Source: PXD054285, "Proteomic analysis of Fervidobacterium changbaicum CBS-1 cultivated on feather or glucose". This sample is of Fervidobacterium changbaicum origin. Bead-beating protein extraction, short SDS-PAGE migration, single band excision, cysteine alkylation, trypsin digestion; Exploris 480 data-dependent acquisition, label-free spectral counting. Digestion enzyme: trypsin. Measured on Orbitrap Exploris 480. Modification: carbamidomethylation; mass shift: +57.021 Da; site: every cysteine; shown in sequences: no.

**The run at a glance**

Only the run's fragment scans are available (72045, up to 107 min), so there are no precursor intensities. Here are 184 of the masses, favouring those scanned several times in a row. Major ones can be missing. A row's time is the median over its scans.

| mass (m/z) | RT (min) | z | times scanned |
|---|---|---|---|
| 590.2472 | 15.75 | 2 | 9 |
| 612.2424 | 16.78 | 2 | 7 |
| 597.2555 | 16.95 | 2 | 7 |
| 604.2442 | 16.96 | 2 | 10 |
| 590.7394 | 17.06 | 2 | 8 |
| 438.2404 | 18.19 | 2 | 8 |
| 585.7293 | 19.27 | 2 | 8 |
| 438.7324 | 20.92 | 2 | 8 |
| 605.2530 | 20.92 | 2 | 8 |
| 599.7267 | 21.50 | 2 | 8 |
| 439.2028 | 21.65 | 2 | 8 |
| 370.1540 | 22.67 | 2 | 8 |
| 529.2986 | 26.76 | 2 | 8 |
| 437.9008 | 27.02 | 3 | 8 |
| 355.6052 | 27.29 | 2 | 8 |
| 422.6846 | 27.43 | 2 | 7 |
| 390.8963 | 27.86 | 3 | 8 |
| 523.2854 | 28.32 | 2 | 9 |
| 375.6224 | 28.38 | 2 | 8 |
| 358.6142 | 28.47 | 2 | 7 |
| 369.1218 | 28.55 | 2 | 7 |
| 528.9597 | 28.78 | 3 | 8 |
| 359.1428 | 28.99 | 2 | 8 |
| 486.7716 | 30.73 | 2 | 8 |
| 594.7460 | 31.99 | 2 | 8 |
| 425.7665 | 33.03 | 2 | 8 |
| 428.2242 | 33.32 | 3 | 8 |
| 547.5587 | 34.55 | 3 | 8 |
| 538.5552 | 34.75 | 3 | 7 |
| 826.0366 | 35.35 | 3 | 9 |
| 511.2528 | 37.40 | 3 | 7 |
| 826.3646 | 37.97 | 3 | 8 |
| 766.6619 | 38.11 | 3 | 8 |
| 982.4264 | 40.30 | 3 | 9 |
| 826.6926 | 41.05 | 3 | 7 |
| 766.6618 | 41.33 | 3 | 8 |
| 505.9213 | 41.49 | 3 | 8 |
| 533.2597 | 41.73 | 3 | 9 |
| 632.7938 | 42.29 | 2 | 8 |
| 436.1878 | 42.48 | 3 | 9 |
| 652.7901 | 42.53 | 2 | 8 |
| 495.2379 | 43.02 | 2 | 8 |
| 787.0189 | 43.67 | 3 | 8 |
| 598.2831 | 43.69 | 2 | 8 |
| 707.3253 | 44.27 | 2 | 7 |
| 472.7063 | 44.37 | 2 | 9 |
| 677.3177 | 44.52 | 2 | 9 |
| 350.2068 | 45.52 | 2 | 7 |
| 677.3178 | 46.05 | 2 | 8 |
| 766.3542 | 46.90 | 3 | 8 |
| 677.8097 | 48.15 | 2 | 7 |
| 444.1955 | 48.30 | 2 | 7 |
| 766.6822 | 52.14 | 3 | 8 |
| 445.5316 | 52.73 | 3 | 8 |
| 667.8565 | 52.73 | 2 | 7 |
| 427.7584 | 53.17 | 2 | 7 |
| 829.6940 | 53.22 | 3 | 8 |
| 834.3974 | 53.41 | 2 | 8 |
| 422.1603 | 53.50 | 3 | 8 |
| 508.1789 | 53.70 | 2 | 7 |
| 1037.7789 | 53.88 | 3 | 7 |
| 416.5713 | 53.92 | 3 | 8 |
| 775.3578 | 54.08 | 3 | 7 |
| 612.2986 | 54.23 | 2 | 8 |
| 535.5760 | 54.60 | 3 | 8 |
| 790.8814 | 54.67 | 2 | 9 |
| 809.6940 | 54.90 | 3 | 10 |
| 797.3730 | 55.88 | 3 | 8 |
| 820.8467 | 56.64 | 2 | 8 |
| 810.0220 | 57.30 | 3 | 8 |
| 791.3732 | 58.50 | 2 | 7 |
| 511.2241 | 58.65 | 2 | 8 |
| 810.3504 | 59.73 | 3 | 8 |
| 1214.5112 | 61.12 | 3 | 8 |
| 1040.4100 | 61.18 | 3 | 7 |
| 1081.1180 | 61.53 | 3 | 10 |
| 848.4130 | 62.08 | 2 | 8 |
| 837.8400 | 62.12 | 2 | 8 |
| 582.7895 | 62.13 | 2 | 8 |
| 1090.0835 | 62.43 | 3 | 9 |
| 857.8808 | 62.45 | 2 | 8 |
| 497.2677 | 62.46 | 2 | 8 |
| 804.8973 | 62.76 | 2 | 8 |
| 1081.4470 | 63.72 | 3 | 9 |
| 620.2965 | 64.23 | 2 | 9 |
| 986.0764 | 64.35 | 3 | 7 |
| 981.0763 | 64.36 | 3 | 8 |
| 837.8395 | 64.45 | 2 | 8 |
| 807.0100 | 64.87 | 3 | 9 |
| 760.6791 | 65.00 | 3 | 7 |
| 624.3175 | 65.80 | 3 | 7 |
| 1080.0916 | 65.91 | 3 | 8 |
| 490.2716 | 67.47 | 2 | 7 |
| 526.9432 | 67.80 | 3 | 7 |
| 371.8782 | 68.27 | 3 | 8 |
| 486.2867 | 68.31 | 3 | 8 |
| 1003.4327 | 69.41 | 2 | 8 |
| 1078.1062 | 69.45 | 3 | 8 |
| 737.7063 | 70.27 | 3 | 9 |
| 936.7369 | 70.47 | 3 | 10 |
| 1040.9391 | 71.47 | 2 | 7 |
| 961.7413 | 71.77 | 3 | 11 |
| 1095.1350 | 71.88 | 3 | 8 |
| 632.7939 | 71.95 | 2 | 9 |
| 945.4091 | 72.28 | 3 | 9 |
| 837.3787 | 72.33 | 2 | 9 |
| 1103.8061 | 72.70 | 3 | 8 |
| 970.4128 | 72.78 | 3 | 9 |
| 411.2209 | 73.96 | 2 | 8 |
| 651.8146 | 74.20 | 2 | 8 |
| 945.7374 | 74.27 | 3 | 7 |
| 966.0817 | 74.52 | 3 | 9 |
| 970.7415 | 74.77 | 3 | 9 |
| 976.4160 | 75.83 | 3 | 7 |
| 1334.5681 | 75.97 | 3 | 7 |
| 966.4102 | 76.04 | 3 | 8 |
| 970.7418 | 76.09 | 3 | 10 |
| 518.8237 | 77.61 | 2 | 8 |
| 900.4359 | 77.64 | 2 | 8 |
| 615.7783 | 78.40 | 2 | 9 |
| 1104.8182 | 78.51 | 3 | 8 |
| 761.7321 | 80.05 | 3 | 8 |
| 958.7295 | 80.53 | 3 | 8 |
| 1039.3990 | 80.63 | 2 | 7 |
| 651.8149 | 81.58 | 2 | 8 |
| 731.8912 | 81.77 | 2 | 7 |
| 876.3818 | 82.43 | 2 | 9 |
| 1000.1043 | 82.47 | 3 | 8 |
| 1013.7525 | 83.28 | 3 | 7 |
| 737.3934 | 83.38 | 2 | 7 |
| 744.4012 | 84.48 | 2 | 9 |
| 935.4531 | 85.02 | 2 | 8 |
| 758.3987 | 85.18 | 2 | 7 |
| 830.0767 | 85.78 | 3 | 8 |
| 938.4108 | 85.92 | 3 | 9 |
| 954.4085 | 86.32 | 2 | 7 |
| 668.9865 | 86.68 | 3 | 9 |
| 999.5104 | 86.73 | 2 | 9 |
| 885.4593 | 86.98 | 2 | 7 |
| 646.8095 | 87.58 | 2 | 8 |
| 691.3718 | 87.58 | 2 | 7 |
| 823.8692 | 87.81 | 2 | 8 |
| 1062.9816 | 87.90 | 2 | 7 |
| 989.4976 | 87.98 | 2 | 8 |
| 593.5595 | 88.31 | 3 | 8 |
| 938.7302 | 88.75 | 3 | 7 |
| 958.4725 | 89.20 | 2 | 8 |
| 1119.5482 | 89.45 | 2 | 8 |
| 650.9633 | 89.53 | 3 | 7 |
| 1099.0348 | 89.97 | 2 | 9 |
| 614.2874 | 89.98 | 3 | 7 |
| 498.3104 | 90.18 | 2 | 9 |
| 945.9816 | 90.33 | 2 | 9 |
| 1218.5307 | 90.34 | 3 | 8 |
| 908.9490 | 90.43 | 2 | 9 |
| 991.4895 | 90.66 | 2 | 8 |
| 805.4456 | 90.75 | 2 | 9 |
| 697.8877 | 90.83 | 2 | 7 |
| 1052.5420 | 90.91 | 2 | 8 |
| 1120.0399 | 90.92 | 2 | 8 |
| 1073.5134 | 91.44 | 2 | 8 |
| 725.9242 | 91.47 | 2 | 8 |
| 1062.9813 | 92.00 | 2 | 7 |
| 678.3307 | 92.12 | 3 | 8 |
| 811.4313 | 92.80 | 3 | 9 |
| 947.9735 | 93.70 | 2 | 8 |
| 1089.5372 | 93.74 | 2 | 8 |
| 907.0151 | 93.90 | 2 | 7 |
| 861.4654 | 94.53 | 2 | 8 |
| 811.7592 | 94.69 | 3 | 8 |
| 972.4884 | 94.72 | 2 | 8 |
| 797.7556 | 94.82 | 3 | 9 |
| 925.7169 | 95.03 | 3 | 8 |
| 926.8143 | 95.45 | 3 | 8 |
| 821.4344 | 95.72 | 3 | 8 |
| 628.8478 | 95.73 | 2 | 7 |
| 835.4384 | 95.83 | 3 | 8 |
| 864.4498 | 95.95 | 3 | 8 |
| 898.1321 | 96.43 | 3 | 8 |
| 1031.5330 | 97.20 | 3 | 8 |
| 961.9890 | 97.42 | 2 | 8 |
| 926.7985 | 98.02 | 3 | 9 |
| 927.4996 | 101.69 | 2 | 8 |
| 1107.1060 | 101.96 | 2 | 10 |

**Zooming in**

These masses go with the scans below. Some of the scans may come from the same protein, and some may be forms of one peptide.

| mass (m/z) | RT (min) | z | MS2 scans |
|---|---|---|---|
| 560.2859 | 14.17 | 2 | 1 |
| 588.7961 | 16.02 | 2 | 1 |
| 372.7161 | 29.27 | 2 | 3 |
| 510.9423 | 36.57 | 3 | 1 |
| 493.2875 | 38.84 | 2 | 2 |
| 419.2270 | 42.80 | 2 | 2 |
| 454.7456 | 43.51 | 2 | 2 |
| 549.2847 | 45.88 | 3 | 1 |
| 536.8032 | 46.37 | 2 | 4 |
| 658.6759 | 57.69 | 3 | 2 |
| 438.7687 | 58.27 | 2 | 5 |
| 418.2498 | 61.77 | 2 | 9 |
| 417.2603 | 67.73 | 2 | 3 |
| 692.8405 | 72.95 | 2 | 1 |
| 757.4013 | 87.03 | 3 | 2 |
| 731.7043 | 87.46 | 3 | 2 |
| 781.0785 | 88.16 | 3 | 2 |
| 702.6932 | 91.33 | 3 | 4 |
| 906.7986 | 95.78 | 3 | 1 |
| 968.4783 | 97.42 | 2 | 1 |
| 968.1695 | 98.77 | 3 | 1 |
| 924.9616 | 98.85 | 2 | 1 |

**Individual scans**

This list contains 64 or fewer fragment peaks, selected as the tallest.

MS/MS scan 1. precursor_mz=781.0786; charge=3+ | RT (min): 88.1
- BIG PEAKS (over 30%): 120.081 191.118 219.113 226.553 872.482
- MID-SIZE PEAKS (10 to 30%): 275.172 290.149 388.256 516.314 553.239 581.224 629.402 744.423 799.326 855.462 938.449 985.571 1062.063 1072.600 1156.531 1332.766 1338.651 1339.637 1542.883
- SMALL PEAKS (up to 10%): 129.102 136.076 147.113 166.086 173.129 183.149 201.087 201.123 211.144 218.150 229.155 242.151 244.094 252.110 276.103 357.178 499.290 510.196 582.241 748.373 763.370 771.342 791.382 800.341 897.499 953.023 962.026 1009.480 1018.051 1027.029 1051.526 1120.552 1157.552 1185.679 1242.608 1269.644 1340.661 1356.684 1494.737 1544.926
Top hit: AFAEEGGHPIFLSIQDIQLGAK
Est. probability: 0.99
Competing matches: none
Peak identities:
120.081 immonium F
129.102 y1-H2O
147.113 y1
183.149 int(PI-CO)
191.118 a2
201.087 int(AE)
201.123 y2-NH3
211.144 int(PI)
218.150 y2
219.113 b2
242.151 int(IQ)
244.094 int(QD)
252.110 int(GGH)
275.172 y3
290.149 b3
357.178 int(IQD)
388.256 y4
499.290 y5-NH3
516.314 y5
629.402 y6
744.423 y7
771.342 a8
799.326 b8
855.462 y8-NH3
872.482 y8
897.499 y17++
953.023 y18-H2O++
962.026 y18++
985.571 y9
1009.480 b10
1062.063 y20++
1072.600 y10
1156.531 b11
1185.679 y11
1269.644 b12
1332.766 y12
1338.651 b13-H2O
1356.684 b13
1542.883 y14

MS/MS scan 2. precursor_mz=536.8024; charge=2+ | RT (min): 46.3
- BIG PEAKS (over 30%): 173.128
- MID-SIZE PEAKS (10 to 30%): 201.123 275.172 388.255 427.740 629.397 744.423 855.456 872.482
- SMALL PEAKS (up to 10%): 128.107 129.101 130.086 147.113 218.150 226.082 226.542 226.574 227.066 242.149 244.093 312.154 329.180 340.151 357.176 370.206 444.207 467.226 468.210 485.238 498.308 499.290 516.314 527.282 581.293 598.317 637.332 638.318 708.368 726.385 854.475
Against scan 1, this peptide measures about 1268.62 Da lighter. The peaks in common include that scan's y1, y2, y3, y4, y5, y6, y7 and y8.
Top hit: SIQDIQLGAK
Est. probability: 0.99
Competing matches: none
Peak identities:
129.101 y1-H2O
130.086 y1-NH3
147.113 y1
173.128 a2
201.123 b2
218.150 y2
242.149 int(IQ)
244.093 int(QD)
275.172 y3
312.154 b3-NH3
329.180 b3
357.176 int(IQD)
370.206 int(QLGA)
388.255 y4
427.740 y8-H2O++
444.207 b4
485.238 int(QDIQ)
499.290 y5-NH3
516.314 y5
629.397 y6
744.423 y7
854.475 y8-H2O
855.456 b8
872.482 y8

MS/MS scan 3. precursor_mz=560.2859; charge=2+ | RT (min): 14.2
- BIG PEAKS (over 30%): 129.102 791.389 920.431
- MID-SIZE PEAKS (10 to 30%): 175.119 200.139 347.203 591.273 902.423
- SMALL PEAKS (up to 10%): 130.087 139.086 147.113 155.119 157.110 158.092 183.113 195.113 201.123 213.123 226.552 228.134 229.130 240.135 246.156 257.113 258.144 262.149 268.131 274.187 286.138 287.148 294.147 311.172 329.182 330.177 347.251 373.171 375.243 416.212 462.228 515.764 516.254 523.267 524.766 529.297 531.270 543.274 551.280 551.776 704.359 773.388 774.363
Top hit: AKESIEDTAR
Est. probability: 0.99
Competing matches: none
Peak identities:
157.110 y1-H2O
158.092 y1-NH3
175.119 y1
183.113 b2-NH3
200.139 b2
201.123 int(SI)
229.130 y2-NH3
240.135 int(KE-H2O)
246.156 y2
258.144 int(KE)
311.172 b3-H2O
329.182 b3
330.177 y3-NH3
347.203 y3
416.212 b4
462.228 y4
515.764 y9-H2O++
516.254 y9-NH3++
524.766 y9++
529.297 b5
551.280 precursor-H2O++
551.776 precursor-NH3++
591.273 y5
704.359 y6
774.363 y7-NH3
791.389 y7
902.423 y8-H2O
920.431 y8

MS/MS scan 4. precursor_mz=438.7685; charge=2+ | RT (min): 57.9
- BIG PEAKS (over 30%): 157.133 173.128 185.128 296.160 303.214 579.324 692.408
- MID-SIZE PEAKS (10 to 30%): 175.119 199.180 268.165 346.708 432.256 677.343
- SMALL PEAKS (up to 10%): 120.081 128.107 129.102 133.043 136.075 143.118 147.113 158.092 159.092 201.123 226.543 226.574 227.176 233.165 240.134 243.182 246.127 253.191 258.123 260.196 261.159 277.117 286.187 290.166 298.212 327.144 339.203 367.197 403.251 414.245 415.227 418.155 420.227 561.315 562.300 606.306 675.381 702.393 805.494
Top hit: ALIFEKR
Est. probability: 0.99
Competing matches: none
Peak identities:
120.081 immonium F
157.133 a2
158.092 y1-NH3
175.119 y1
185.128 b2
199.180 int(LI-CO)
227.176 int(LI)
233.165 int(IF-CO)
261.159 int(IF)
277.117 int(FE)
286.187 y2-NH3
290.166 y4++
298.212 b3
303.214 y2
346.708 y5++
403.251 y6++
414.245 y3-H2O
415.227 y3-NH3
432.256 y3
561.315 y4-H2O
562.300 y4-NH3
579.324 y4
675.381 y5-NH3
692.408 y5
805.494 y6

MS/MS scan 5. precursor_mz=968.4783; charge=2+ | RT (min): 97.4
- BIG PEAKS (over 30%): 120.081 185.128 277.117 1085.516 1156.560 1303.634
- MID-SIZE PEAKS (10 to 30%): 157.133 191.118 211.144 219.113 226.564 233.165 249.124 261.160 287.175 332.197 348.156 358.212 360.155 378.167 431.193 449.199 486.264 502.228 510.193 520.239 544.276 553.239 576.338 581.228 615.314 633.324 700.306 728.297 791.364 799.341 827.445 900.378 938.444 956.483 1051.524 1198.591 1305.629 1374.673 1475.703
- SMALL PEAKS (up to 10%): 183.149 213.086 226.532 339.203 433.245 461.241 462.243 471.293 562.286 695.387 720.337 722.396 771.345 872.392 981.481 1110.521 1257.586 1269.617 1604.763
Top hit: LAFETAFAEEGGHPIFLS
Est. probability: 0.99
Competing matches: none
Peak identities:
120.081 immonium F
157.133 a2
183.149 int(PI-CO)
185.128 b2
191.118 int(AF-CO)
211.144 int(PI)
219.113 int(AF)
233.165 int(IF-CO)
249.124 int(FE-CO)
261.160 int(IF)
277.117 int(FE)
332.197 b3
348.156 int(AFE)
358.212 int(PIF)
360.155 int(FET-H2O)
378.167 int(FET)
433.245 a4
449.199 int(AFET)
461.241 b4
471.293 int(PIFL)
544.276 b5-H2O
562.286 b5
576.338 y5
615.314 b6-H2O
633.324 b6
695.387 y6-H2O
720.337 b14-H2O++
827.445 y8
956.483 y9
1085.516 y10
1156.560 y11
1303.634 y12
1374.673 y13
1475.703 y14
1604.763 y15

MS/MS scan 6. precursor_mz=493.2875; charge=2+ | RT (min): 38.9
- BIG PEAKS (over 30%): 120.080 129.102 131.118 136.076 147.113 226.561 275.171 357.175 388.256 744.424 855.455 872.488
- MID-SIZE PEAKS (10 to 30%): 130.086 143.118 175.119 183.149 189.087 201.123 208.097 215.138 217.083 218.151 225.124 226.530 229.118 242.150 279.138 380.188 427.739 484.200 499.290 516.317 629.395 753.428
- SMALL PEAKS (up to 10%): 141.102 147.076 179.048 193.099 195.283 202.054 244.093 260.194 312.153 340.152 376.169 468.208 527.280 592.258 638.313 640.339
Relative to scan 2, this peptide measures about 87.03 Da lighter. Recurring here: that scan's y1, y2, y3, y4, y5, y6, y7 and y8. Moved by the same mass: scan 2's b3 to 242.150 (b2 here), b4 to 357.175 (b3 here).
Top hit: IQDIQLGAK
Est. probability: 0.99
Competing matches: none
Peak identities:
129.102 y1-H2O
130.086 y1-NH3
147.113 y1
201.123 y2-NH3
218.151 y2
225.124 b2-NH3
229.118 int(DI)
242.150 b2
244.093 int(QD)
275.171 y3
340.152 b3-NH3
357.175 b3
388.256 y4
427.739 y8-H2O++
499.290 y5-NH3
516.317 y5
629.395 y6
744.424 y7
855.455 y8-NH3
872.488 y8

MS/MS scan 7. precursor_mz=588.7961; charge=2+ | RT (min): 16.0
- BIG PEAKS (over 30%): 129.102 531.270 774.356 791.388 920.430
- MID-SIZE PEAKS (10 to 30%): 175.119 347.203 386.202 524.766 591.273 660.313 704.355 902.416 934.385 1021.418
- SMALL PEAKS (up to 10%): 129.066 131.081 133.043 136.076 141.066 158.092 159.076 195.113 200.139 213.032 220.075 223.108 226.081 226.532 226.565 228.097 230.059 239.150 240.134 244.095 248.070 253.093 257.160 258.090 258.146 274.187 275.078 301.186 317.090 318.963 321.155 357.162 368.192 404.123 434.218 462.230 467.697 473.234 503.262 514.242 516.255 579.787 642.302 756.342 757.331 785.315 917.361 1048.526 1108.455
Relative to scan 3, this peptide measures about 57.02 Da heavier. The peaks in common include that scan's y1, y3, y4, y5, y6, y7, y8 and y9++. Shifted by that mass: scan 3's b2 to 257.160 (b3 here), b3 to 386.202 (b4 here), b4 to 473.234 (b5 here).
Top hit: GAKESIEDTAR
Est. probability: 0.99
Competing matches: none
Peak identities:
129.066 b2
158.092 y1-NH3
175.119 y1
200.139 int(AK)
239.150 b3-H2O
240.134 b3-NH3
257.160 b3
258.146 int(KE)
347.203 y3
368.192 b4-H2O
386.202 b4
462.230 y4
473.234 b5
516.255 y9-NH3++
524.766 y9++
579.787 precursor-H2O++
591.273 y5
704.355 y6
774.356 y7-NH3
791.388 y7
902.416 y8-H2O
920.430 y8
1048.526 y9

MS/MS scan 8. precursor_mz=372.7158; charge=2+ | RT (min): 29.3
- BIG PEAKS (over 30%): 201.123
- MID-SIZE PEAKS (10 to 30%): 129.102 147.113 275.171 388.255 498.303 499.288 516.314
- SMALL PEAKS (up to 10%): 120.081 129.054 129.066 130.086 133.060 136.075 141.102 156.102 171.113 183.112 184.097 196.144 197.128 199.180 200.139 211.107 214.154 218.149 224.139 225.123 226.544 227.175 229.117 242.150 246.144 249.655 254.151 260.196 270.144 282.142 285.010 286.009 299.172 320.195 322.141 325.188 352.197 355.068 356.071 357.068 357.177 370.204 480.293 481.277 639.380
Against scan 6, this peptide measures about 241.14 Da lighter. The peaks in common include scan 6's y1, y2, y3, y4 and y5.
Top hit: DIQLGAK
Est. probability: 0.99
Competing matches: none
Peak identities:
129.066 int(GA)
129.102 y1-H2O
130.086 y1-NH3
147.113 y1
171.113 int(LG)
200.139 y2-H2O
201.123 a2
211.107 b2-H2O
214.154 int(IQ-CO)
218.149 y2
229.117 b2
242.150 int(IQ)
275.171 y3
299.172 int(QLG)
357.177 b3
388.255 y4
499.288 y5-NH3
516.314 y5

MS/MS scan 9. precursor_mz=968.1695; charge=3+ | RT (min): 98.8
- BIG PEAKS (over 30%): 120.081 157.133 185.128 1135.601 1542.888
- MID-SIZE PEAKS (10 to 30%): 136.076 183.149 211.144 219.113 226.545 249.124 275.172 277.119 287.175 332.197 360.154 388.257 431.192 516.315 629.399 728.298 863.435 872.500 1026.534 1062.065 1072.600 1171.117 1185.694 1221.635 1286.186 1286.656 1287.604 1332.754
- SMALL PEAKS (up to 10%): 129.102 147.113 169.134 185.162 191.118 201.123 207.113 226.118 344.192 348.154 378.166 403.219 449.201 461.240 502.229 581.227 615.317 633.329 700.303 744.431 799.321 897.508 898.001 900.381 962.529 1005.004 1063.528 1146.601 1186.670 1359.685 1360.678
Relative to scan 1, this peptide measures about 561.27 Da heavier. The peaks in common include scan 1's y6, y7, y10, y11, y12, y14, y17++ and y20++.
Top hit: LAFETAFAEEGGHPIFLSIQDIQLGAK
Est. probability: 0.99
Competing matches: none
Peak identities:
120.081 immonium F
129.102 y1-H2O
147.113 y1
157.133 a2
183.149 int(PI-CO)
185.128 b2
191.118 int(AF-CO)
201.123 y2-NH3
211.144 int(PI)
219.113 int(AF)
249.124 int(FE-CO)
275.172 y3
277.119 int(FE)
332.197 b3
348.154 int(AFE)
360.154 int(FET-H2O)
378.166 int(FET)
388.257 y4
449.201 int(AFET)
461.240 b4
516.315 y5
615.317 b6-H2O
629.399 y6
633.329 b6
744.431 y7
897.508 y17++
1026.534 y19++
1062.065 y20++
1072.600 y10
1135.601 y21++
1171.117 y22++
1185.694 y11
1221.635 y23++
1332.754 y12
1359.685 y25++
1542.888 y14

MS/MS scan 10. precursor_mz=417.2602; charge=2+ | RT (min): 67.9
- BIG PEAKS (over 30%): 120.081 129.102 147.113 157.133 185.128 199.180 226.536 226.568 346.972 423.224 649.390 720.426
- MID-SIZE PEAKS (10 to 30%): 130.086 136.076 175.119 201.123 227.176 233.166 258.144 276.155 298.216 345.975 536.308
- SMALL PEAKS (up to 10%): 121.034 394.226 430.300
Top hit: LALIFEK
Est. probability: 0.99
Competing matches: none
Peak identities:
120.081 immonium F
129.102 y1-H2O
130.086 y1-NH3
147.113 y1
157.133 a2
185.128 b2
199.180 int(LI-CO)
227.176 int(LI)
258.144 y2-H2O
276.155 y2
298.216 b3
423.224 y3
536.308 y4
649.390 y5
720.426 y6

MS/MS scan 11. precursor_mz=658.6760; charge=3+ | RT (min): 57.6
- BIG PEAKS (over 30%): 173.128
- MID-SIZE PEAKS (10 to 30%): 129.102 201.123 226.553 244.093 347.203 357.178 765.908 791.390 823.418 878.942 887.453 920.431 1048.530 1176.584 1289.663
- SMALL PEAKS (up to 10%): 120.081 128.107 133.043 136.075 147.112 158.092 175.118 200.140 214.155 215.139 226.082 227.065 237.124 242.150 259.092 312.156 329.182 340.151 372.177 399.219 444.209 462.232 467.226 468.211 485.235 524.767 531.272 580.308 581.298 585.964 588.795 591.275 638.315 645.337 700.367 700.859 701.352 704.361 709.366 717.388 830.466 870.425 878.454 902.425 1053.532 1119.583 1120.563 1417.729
Relative to scan 7, this peptide measures about 797.43 Da heavier. Recurring here: that scan's y3, y4, y5, y6, y7, y8, y9 and y9++.
Top hit: SIQDIQLGAKESIEDTAR
Est. probability: 0.99
Competing matches: none
Peak identities:
158.092 y1-NH3
173.128 a2
175.118 y1
200.140 int(AK)
201.123 b2
214.155 int(IQ-CO)
242.150 int(IQ)
244.093 int(QD)
312.156 b3-NH3
329.182 b3
347.203 y3
357.178 int(IQD)
444.209 b4
462.232 y4
485.235 int(QDIQ)
524.767 y9++
588.795 y11++
591.275 y5
645.337 y12++
700.367 y13-H2O++
700.859 y13-NH3++
704.361 y6
709.366 y13++
765.908 y14++
791.390 y7
823.418 y15++
878.454 y16-H2O++
878.942 y16-NH3++
887.453 y16++
902.425 y8-H2O
920.431 y8
1048.530 y9
1176.584 y11
1289.663 y12
1417.729 y13

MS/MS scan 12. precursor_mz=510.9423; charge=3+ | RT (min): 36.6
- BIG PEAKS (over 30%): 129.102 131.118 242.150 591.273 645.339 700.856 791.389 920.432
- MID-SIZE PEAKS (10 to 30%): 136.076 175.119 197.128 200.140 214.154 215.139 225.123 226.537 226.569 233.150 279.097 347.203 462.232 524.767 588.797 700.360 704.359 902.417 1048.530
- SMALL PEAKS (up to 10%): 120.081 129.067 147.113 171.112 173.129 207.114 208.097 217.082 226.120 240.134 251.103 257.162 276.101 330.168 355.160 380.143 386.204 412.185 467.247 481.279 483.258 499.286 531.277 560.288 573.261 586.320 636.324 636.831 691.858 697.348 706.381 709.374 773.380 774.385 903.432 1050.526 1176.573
Relative to scan 7, this peptide measures about 354.23 Da heavier. Recurring here: that scan's y3, y4, y5, y6, y7, y8, y9 and y9++.
Top hit: IQLGAKESIEDTAR
Est. probability: 0.99
Competing matches: none
Peak identities:
129.067 int(GA)
171.112 int(LG)
175.119 y1
200.140 int(AK)
214.154 a2
217.082 int(ES)
225.123 b2-NH3
242.150 b2
257.162 int(GAK)
330.168 int(ESI)
347.203 y3
386.204 int(GAKE)
462.232 y4
524.767 y9++
560.288 y10++
573.261 y5-H2O
588.797 y11++
591.273 y5
636.831 y12-NH3++
645.339 y12++
700.360 y13-H2O++
700.856 y13-NH3++
704.359 y6
709.374 y13++
773.380 y7-H2O
791.389 y7
902.417 y8-H2O
920.432 y8
1048.530 y9

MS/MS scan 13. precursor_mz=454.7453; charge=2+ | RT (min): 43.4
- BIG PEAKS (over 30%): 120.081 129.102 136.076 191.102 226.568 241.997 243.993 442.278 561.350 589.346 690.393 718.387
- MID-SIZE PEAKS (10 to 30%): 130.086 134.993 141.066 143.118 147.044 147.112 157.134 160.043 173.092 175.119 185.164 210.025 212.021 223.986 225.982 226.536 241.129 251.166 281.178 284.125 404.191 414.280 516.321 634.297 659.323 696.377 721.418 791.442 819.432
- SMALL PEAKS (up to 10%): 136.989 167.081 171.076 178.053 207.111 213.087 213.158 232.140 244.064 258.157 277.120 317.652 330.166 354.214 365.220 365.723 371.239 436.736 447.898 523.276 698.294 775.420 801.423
Top hit: TRLAFETA
Est. probability: 0.99
Competing matches: none
Peak identities:
120.081 immonium F
173.092 y2-H2O
191.102 y2
241.129 b2-NH3
258.157 b2
354.214 b3-NH3
371.239 b3
414.280 a4
442.278 b4
561.350 a5
589.346 b5
690.393 a6
718.387 b6
791.442 a7
801.423 b7-H2O
819.432 b7

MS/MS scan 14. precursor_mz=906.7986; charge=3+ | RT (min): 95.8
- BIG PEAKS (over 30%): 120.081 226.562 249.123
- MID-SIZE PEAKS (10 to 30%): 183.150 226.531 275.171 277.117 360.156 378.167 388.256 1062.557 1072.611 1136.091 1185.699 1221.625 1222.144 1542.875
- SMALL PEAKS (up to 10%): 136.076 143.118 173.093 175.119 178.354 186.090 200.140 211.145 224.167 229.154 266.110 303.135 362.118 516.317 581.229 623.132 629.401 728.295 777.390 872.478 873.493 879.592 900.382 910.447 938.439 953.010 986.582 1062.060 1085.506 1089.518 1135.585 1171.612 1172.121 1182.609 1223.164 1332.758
Compared with scan 9, the neutral mass is about 184.11 Da lighter. The peaks in common include that scan's y6, y10, y11, y12, y14, y20++, y21++ and y23++.
Top hit: FETAFAEEGGHPIFLSIQDIQLGAK
Est. probability: 0.99
Competing matches: none
Peak identities:
120.081 immonium F
173.093 int(TA)
183.150 int(PI-CO)
200.140 y2-H2O
211.145 int(PI)
249.123 a2
275.171 y3
277.117 b2
360.156 b3-H2O
378.167 b3
388.256 y4
516.317 y5
629.401 y6
872.478 y8
953.010 y18-H2O++
1062.060 y20++
1062.557 y20++ 13C
1072.611 y10
1135.585 y21++
1136.091 y21++ 13C
1185.699 y11
1221.625 y23++
1332.758 y12
1542.875 y14

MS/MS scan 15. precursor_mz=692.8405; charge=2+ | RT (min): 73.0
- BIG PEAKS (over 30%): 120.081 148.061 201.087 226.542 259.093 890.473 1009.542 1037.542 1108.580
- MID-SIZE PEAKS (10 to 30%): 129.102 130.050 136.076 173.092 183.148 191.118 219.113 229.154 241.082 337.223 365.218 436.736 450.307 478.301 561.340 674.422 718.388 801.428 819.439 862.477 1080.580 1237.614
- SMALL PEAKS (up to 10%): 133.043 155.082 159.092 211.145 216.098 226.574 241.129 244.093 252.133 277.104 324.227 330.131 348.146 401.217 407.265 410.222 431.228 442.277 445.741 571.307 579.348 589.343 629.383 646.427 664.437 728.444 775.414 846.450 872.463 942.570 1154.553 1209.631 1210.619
Relative to scan 13, this peptide measures about 476.19 Da heavier. The peaks in common include that scan's b4, b5, b6 and b7.
Top hit: TRLAFETAFAEE
Est. probability: 0.99
Competing matches: none
Peak identities:
120.081 immonium F
130.050 y1-H2O
148.061 y1
155.082 int(TA-H2O)
173.092 int(TA)
191.118 int(AF-CO)
201.087 int(AE)
219.113 int(AF)
241.129 b2-NH3
259.093 y2-H2O
277.104 y2
330.131 y3-H2O
401.217 b7-H2O++
410.222 b7++
436.736 b8-H2O++
442.277 b4
445.741 b8++
589.343 b5
718.388 b6
801.428 b7-H2O
819.439 b7
862.477 a8
872.463 b8-H2O
890.473 b8
1009.542 a9
1037.542 b9
1080.580 a10
1108.580 b10
1209.631 a11
1237.614 b11

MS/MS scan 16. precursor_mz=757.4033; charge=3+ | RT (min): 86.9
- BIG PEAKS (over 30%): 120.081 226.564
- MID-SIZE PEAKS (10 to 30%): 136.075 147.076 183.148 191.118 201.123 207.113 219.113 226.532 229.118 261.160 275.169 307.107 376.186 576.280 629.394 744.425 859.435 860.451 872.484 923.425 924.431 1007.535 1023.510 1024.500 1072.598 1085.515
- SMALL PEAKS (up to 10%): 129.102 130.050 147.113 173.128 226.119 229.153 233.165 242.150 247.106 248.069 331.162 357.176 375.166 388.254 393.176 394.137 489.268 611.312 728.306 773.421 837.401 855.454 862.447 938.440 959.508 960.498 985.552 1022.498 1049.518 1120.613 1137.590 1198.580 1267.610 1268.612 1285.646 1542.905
Against scan 1, the neutral mass is about 71.03 Da lighter. Recurring here: that scan's y3, y4, y6, y7, y8, y9, y10 and y14. Shifted by that mass: that scan's b8 to 728.306 (b7 here), b10 to 938.440 (b9 here), b11 to 1085.515 (b10 here), b13 to 1285.646 (b12 here).
Top hit: FAEEGGHPIFLSIQDIQLGAK
Est. probability: 0.90
Competing matches: none
Peak identities:
120.081 immonium F
129.102 y1-H2O
147.113 y1
191.118 a2
201.123 y2-NH3
219.113 b2
242.150 int(LGA)
275.169 y3
357.176 int(IQD)
388.254 y4
629.394 y6
728.306 b7
744.425 y7
855.454 y8-NH3
872.484 y8
938.440 b9
985.552 y9
1072.598 y10
1085.515 b10
1198.580 b11
1267.610 b12-H2O
1268.612 b12-H2O 13C
1285.646 b12
1542.905 y14

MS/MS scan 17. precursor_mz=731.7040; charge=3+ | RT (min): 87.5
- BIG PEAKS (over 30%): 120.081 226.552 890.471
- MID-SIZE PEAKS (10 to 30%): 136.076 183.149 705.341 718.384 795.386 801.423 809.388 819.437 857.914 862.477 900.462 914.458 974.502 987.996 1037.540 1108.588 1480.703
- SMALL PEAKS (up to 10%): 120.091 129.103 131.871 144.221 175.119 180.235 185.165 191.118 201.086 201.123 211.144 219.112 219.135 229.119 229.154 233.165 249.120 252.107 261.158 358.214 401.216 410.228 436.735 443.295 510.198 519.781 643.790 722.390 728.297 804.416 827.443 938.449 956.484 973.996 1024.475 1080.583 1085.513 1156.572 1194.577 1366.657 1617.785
Relative to scan 5, this peptide measures about 257.15 Da heavier. Shared peaks include that scan's y8, y9, y10 and y11. Shifted by that mass: scan 5's b4 to 718.384 (b6 here), b5 to 819.437 (b7 here), b6 to 890.471 (b8 here).
Top hit: TRLAFETAFAEEGGHPIFLS
Est. probability: 0.99
Competing matches: none
Peak identities:
120.081 immonium F
183.149 int(PI-CO)
191.118 int(AF-CO)
201.086 int(AE)
201.123 y2-H2O
211.144 int(PI)
219.112 int(AF)
219.135 y2
233.165 int(IF-CO)
252.107 int(GGH)
261.158 int(IF)
358.214 int(PIF)
401.216 b7-H2O++
410.228 b7++
436.735 b8-H2O++
718.384 b6
801.423 b7-H2O
809.388 b15++
819.437 b7
827.443 y8
857.914 b16++
862.477 a8
890.471 b8
914.458 b17++
956.484 y9
987.996 b18++
1037.540 b9
1080.583 a10
1085.513 y10
1108.588 b10
1156.572 y11
1366.657 b12
1480.703 b14
1617.785 b15

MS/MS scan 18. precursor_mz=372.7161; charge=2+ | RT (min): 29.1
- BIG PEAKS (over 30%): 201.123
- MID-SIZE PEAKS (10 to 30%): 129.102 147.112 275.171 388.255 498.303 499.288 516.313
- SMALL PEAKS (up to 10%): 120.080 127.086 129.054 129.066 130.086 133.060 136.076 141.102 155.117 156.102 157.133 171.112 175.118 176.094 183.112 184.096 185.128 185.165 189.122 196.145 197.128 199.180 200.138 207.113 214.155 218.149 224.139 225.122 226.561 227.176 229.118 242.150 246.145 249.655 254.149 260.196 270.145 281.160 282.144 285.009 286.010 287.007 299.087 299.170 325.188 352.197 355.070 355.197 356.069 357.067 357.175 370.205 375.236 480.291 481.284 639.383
Same precursor as scan 8 and at about the same time. Recurring here: that scan's b2, b3, y1, y2, y3, y4 and y5.
Top hit: DIQLGAK
Est. probability: 0.98
Competing matches: none
Peak identities:
129.066 int(GA)
129.102 y1-H2O
130.086 y1-NH3
147.112 y1
171.112 int(LG)
200.138 y2-H2O
201.123 a2
214.155 int(IQ-CO)
218.149 y2
229.118 b2
242.150 int(IQ)
275.171 y3
299.170 int(QLG)
357.175 b3
370.205 int(QLGA)
388.255 y4
499.288 y5-NH3
516.313 y5

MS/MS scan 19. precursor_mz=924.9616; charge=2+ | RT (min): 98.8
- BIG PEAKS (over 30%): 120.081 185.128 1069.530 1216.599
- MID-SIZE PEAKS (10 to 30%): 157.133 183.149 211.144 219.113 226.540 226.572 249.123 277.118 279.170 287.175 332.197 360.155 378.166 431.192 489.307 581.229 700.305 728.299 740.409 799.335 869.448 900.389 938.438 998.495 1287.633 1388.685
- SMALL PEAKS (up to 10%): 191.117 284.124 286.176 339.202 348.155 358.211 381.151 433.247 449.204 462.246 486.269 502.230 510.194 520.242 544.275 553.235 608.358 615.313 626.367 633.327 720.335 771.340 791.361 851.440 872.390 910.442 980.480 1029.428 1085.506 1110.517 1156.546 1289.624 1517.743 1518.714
Against scan 5, this peptide measures about 87.03 Da lighter. Shared peaks include scan 5's b2, b3 and b6. Shifted by that mass: that scan's y5 to 489.307 (y4 here), y8 to 740.409 (y7 here), y9 to 869.448 (y8 here), y10 to 998.495 (y9 here), y11 to 1069.530 (y10 here).
Top hit: LAFETAFAEEGGHPIFL
Est. probability: 0.99
Competing matches: none
Peak identities:
120.081 immonium F
157.133 a2
183.149 int(PI-CO)
185.128 b2
191.117 int(AF-CO)
211.144 int(PI)
219.113 int(AF)
249.123 int(FE-CO)
277.118 int(FE)
279.170 y2
332.197 b3
348.155 int(AFE)
358.211 int(PIF)
360.155 int(FET-H2O)
378.166 int(FET)
381.151 int(EGGH)
449.204 int(AFET)
489.307 y4
544.275 b5-H2O
615.313 b6-H2O
626.367 y5
633.327 b6
720.335 b14-H2O++
740.409 y7
869.448 y8
980.480 b9
998.495 y9
1069.530 y10
1216.599 y11
1287.633 y12
1388.685 y13

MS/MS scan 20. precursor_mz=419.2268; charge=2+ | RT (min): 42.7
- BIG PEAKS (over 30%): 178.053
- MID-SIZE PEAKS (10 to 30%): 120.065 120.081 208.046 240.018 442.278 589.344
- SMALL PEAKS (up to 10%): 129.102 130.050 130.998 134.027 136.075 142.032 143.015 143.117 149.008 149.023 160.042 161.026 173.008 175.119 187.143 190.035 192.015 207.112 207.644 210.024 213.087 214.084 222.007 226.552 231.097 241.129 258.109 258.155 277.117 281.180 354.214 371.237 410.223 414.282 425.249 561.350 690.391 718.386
Relative to scan 13, this peptide measures about 71.04 Da lighter. Shared peaks include scan 13's b2, b3, b4, b5 and b6. Moved by the same mass: scan 13's y2 to 120.065 (y1 here).
Top hit: TRLAFET
Est. probability: 0.95
Competing matches: none
Peak identities:
120.065 y1
120.081 immonium F
231.097 y2-H2O
241.129 b2-NH3
258.155 b2
354.214 b3-NH3
371.237 b3
410.223 precursor-H2O++
414.282 a4
425.249 b4-NH3
442.278 b4
561.350 a5
589.344 b5
690.391 a6
718.386 b6

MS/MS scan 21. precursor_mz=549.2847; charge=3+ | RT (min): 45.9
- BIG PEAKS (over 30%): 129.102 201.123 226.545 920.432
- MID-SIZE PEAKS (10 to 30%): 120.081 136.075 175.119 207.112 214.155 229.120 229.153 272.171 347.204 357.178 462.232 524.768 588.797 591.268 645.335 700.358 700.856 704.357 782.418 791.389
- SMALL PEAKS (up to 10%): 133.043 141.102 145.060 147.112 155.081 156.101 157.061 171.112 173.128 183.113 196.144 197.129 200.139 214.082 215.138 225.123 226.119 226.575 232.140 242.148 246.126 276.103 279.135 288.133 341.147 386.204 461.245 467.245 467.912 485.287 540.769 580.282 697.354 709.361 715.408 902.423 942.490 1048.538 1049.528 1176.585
Relative to scan 12, the neutral mass is about 115.03 Da heavier. Shared peaks include that scan's y6, y7, y8, y9, y9++, y11++, y12++ and y13++. Shifted by that mass: that scan's b2 to 357.178 (b3 here).
Top hit: DIQLGAKESIEDTAR
Est. probability: 0.99
Competing matches: none
Peak identities:
171.112 int(LG)
175.119 y1
200.139 int(AK)
201.123 a2
214.155 int(IQ-CO)
229.120 b2
242.148 int(IQ)
347.204 y3
357.178 b3
386.204 int(GAKE)
462.232 y4
524.768 y9++
580.282 y11-NH3++
588.797 y11++
591.268 y5
645.335 y12++
700.358 y13-H2O++
700.856 b13++
704.357 y6
709.361 y13++
791.389 y7
902.423 y8-H2O
920.432 y8
942.490 b9
1048.538 y9
1176.585 y11

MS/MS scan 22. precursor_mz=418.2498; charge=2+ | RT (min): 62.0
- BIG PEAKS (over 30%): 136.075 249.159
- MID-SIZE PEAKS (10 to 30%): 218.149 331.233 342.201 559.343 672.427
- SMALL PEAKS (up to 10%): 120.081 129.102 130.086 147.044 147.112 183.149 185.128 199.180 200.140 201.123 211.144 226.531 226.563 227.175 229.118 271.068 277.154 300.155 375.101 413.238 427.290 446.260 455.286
Top hit: YLLDIAK
Est. probability: 0.99
Competing matches: none
Peak identities:
129.102 y1-H2O
130.086 y1-NH3
136.075 immonium Y
147.112 y1
185.128 int(IA)
199.180 int(LL-CO)
200.140 y2-H2O
201.123 y2-NH3
218.149 y2
227.175 int(LL)
229.118 int(LD)
249.159 a2
277.154 b2
300.155 int(DIA)
331.233 y3
342.201 int(LLD)
413.238 int(LDIA)
446.260 y4
455.286 int(LLDI)
559.343 y5
672.427 y6

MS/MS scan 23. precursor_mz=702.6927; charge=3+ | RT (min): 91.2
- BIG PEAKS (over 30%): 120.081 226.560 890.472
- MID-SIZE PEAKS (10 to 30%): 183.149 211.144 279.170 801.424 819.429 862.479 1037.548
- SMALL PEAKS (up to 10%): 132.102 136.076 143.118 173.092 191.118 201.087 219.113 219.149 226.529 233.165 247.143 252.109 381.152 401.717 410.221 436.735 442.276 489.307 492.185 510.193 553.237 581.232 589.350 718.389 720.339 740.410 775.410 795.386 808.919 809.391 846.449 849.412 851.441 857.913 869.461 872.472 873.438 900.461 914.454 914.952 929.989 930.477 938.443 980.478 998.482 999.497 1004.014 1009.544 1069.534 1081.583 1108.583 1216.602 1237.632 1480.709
Relative to scan 17, this peptide measures about 87.03 Da lighter. The peaks in common include that scan's b7++, b8, b9, b10, b14, b15++, b16++ and b17++. Shifted by that mass: that scan's y2 to 132.102 (y1 here), y8 to 740.410 (y7 here), y9 to 869.461 (y8 here), y11 to 1069.534 (y10 here).
Top hit: TRLAFETAFAEEGGHPIFL
Est. probability: 0.99
Competing matches: none
Peak identities:
120.081 immonium F
132.102 y1
173.092 int(TA)
183.149 int(PI-CO)
191.118 int(AF-CO)
201.087 int(AE)
211.144 int(PI)
219.113 int(AF)
252.109 int(GGH)
279.170 y2
381.152 int(EGGH)
410.221 b7++
436.735 b8-H2O++
442.276 b4
489.307 y4
589.350 b5
718.389 b6
740.410 y7
801.424 b7-H2O
809.391 b15++
819.429 b7
849.412 b16-NH3++
851.441 y8-H2O
857.913 b16++
862.479 a8
869.461 y8
872.472 b8-H2O
873.438 b8-NH3
890.472 b8
914.454 b17++
914.952 b17++ 13C
980.478 y9-H2O
1009.544 a9
1037.548 b9
1069.534 y10
1108.583 b10
1216.602 y11
1237.632 b11
1480.709 b14

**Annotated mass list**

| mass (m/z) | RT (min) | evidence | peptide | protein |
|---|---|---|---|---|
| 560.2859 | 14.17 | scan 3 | AKESIEDTAR | argF |
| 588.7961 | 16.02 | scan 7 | GAKESIEDTAR | argF |
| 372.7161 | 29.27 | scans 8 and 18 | DIQLGAK | argF |
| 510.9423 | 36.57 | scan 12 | IQLGAKESIEDTAR | argF |
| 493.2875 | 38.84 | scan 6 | IQDIQLGAK | argF |
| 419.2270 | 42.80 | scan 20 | TRLAFET | argF |
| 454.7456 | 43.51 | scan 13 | TRLAFETA | argF |
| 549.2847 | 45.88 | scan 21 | DIQLGAKESIEDTAR | argF |
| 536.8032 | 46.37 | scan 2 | SIQDIQLGAK | argF |
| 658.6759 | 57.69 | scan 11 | SIQDIQLGAKESIEDTAR | argF |
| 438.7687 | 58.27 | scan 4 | ALIFEKR | argF |
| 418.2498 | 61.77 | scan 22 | YLLDIAK | argF |
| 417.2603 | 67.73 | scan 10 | LALIFEK | argF |
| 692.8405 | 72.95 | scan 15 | TRLAFETAFAEE | argF |
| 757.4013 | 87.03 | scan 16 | FAEEGGHPIFLSIQDIQLGAK | argF |
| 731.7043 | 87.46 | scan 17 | TRLAFETAFAEEGGHPIFLS | argF |
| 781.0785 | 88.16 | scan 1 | AFAEEGGHPIFLSIQDIQLGAK | argF |
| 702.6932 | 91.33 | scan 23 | TRLAFETAFAEEGGHPIFL | argF |
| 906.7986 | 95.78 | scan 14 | FETAFAEEGGHPIFLSIQDIQLGAK | argF |
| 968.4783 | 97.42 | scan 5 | LAFETAFAEEGGHPIFLS | argF |
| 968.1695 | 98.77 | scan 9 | LAFETAFAEEGGHPIFLSIQDIQLGAK | argF |
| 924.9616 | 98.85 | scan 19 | LAFETAFAEEGGHPIFL | argF |

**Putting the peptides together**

- Scans 1, 2, 3, 4, 5, 6, 7, 8, 9, 10, 11, 12, 13, 14, 15, 16, 17, 18, 19, 20, 21, 22 and 23: 22 peptides of Ornithine carbamoyltransferase (argF, A0ABX5QQI8). These scans cover residues 23-29, 49-56 and 60-96 of its 313 residues.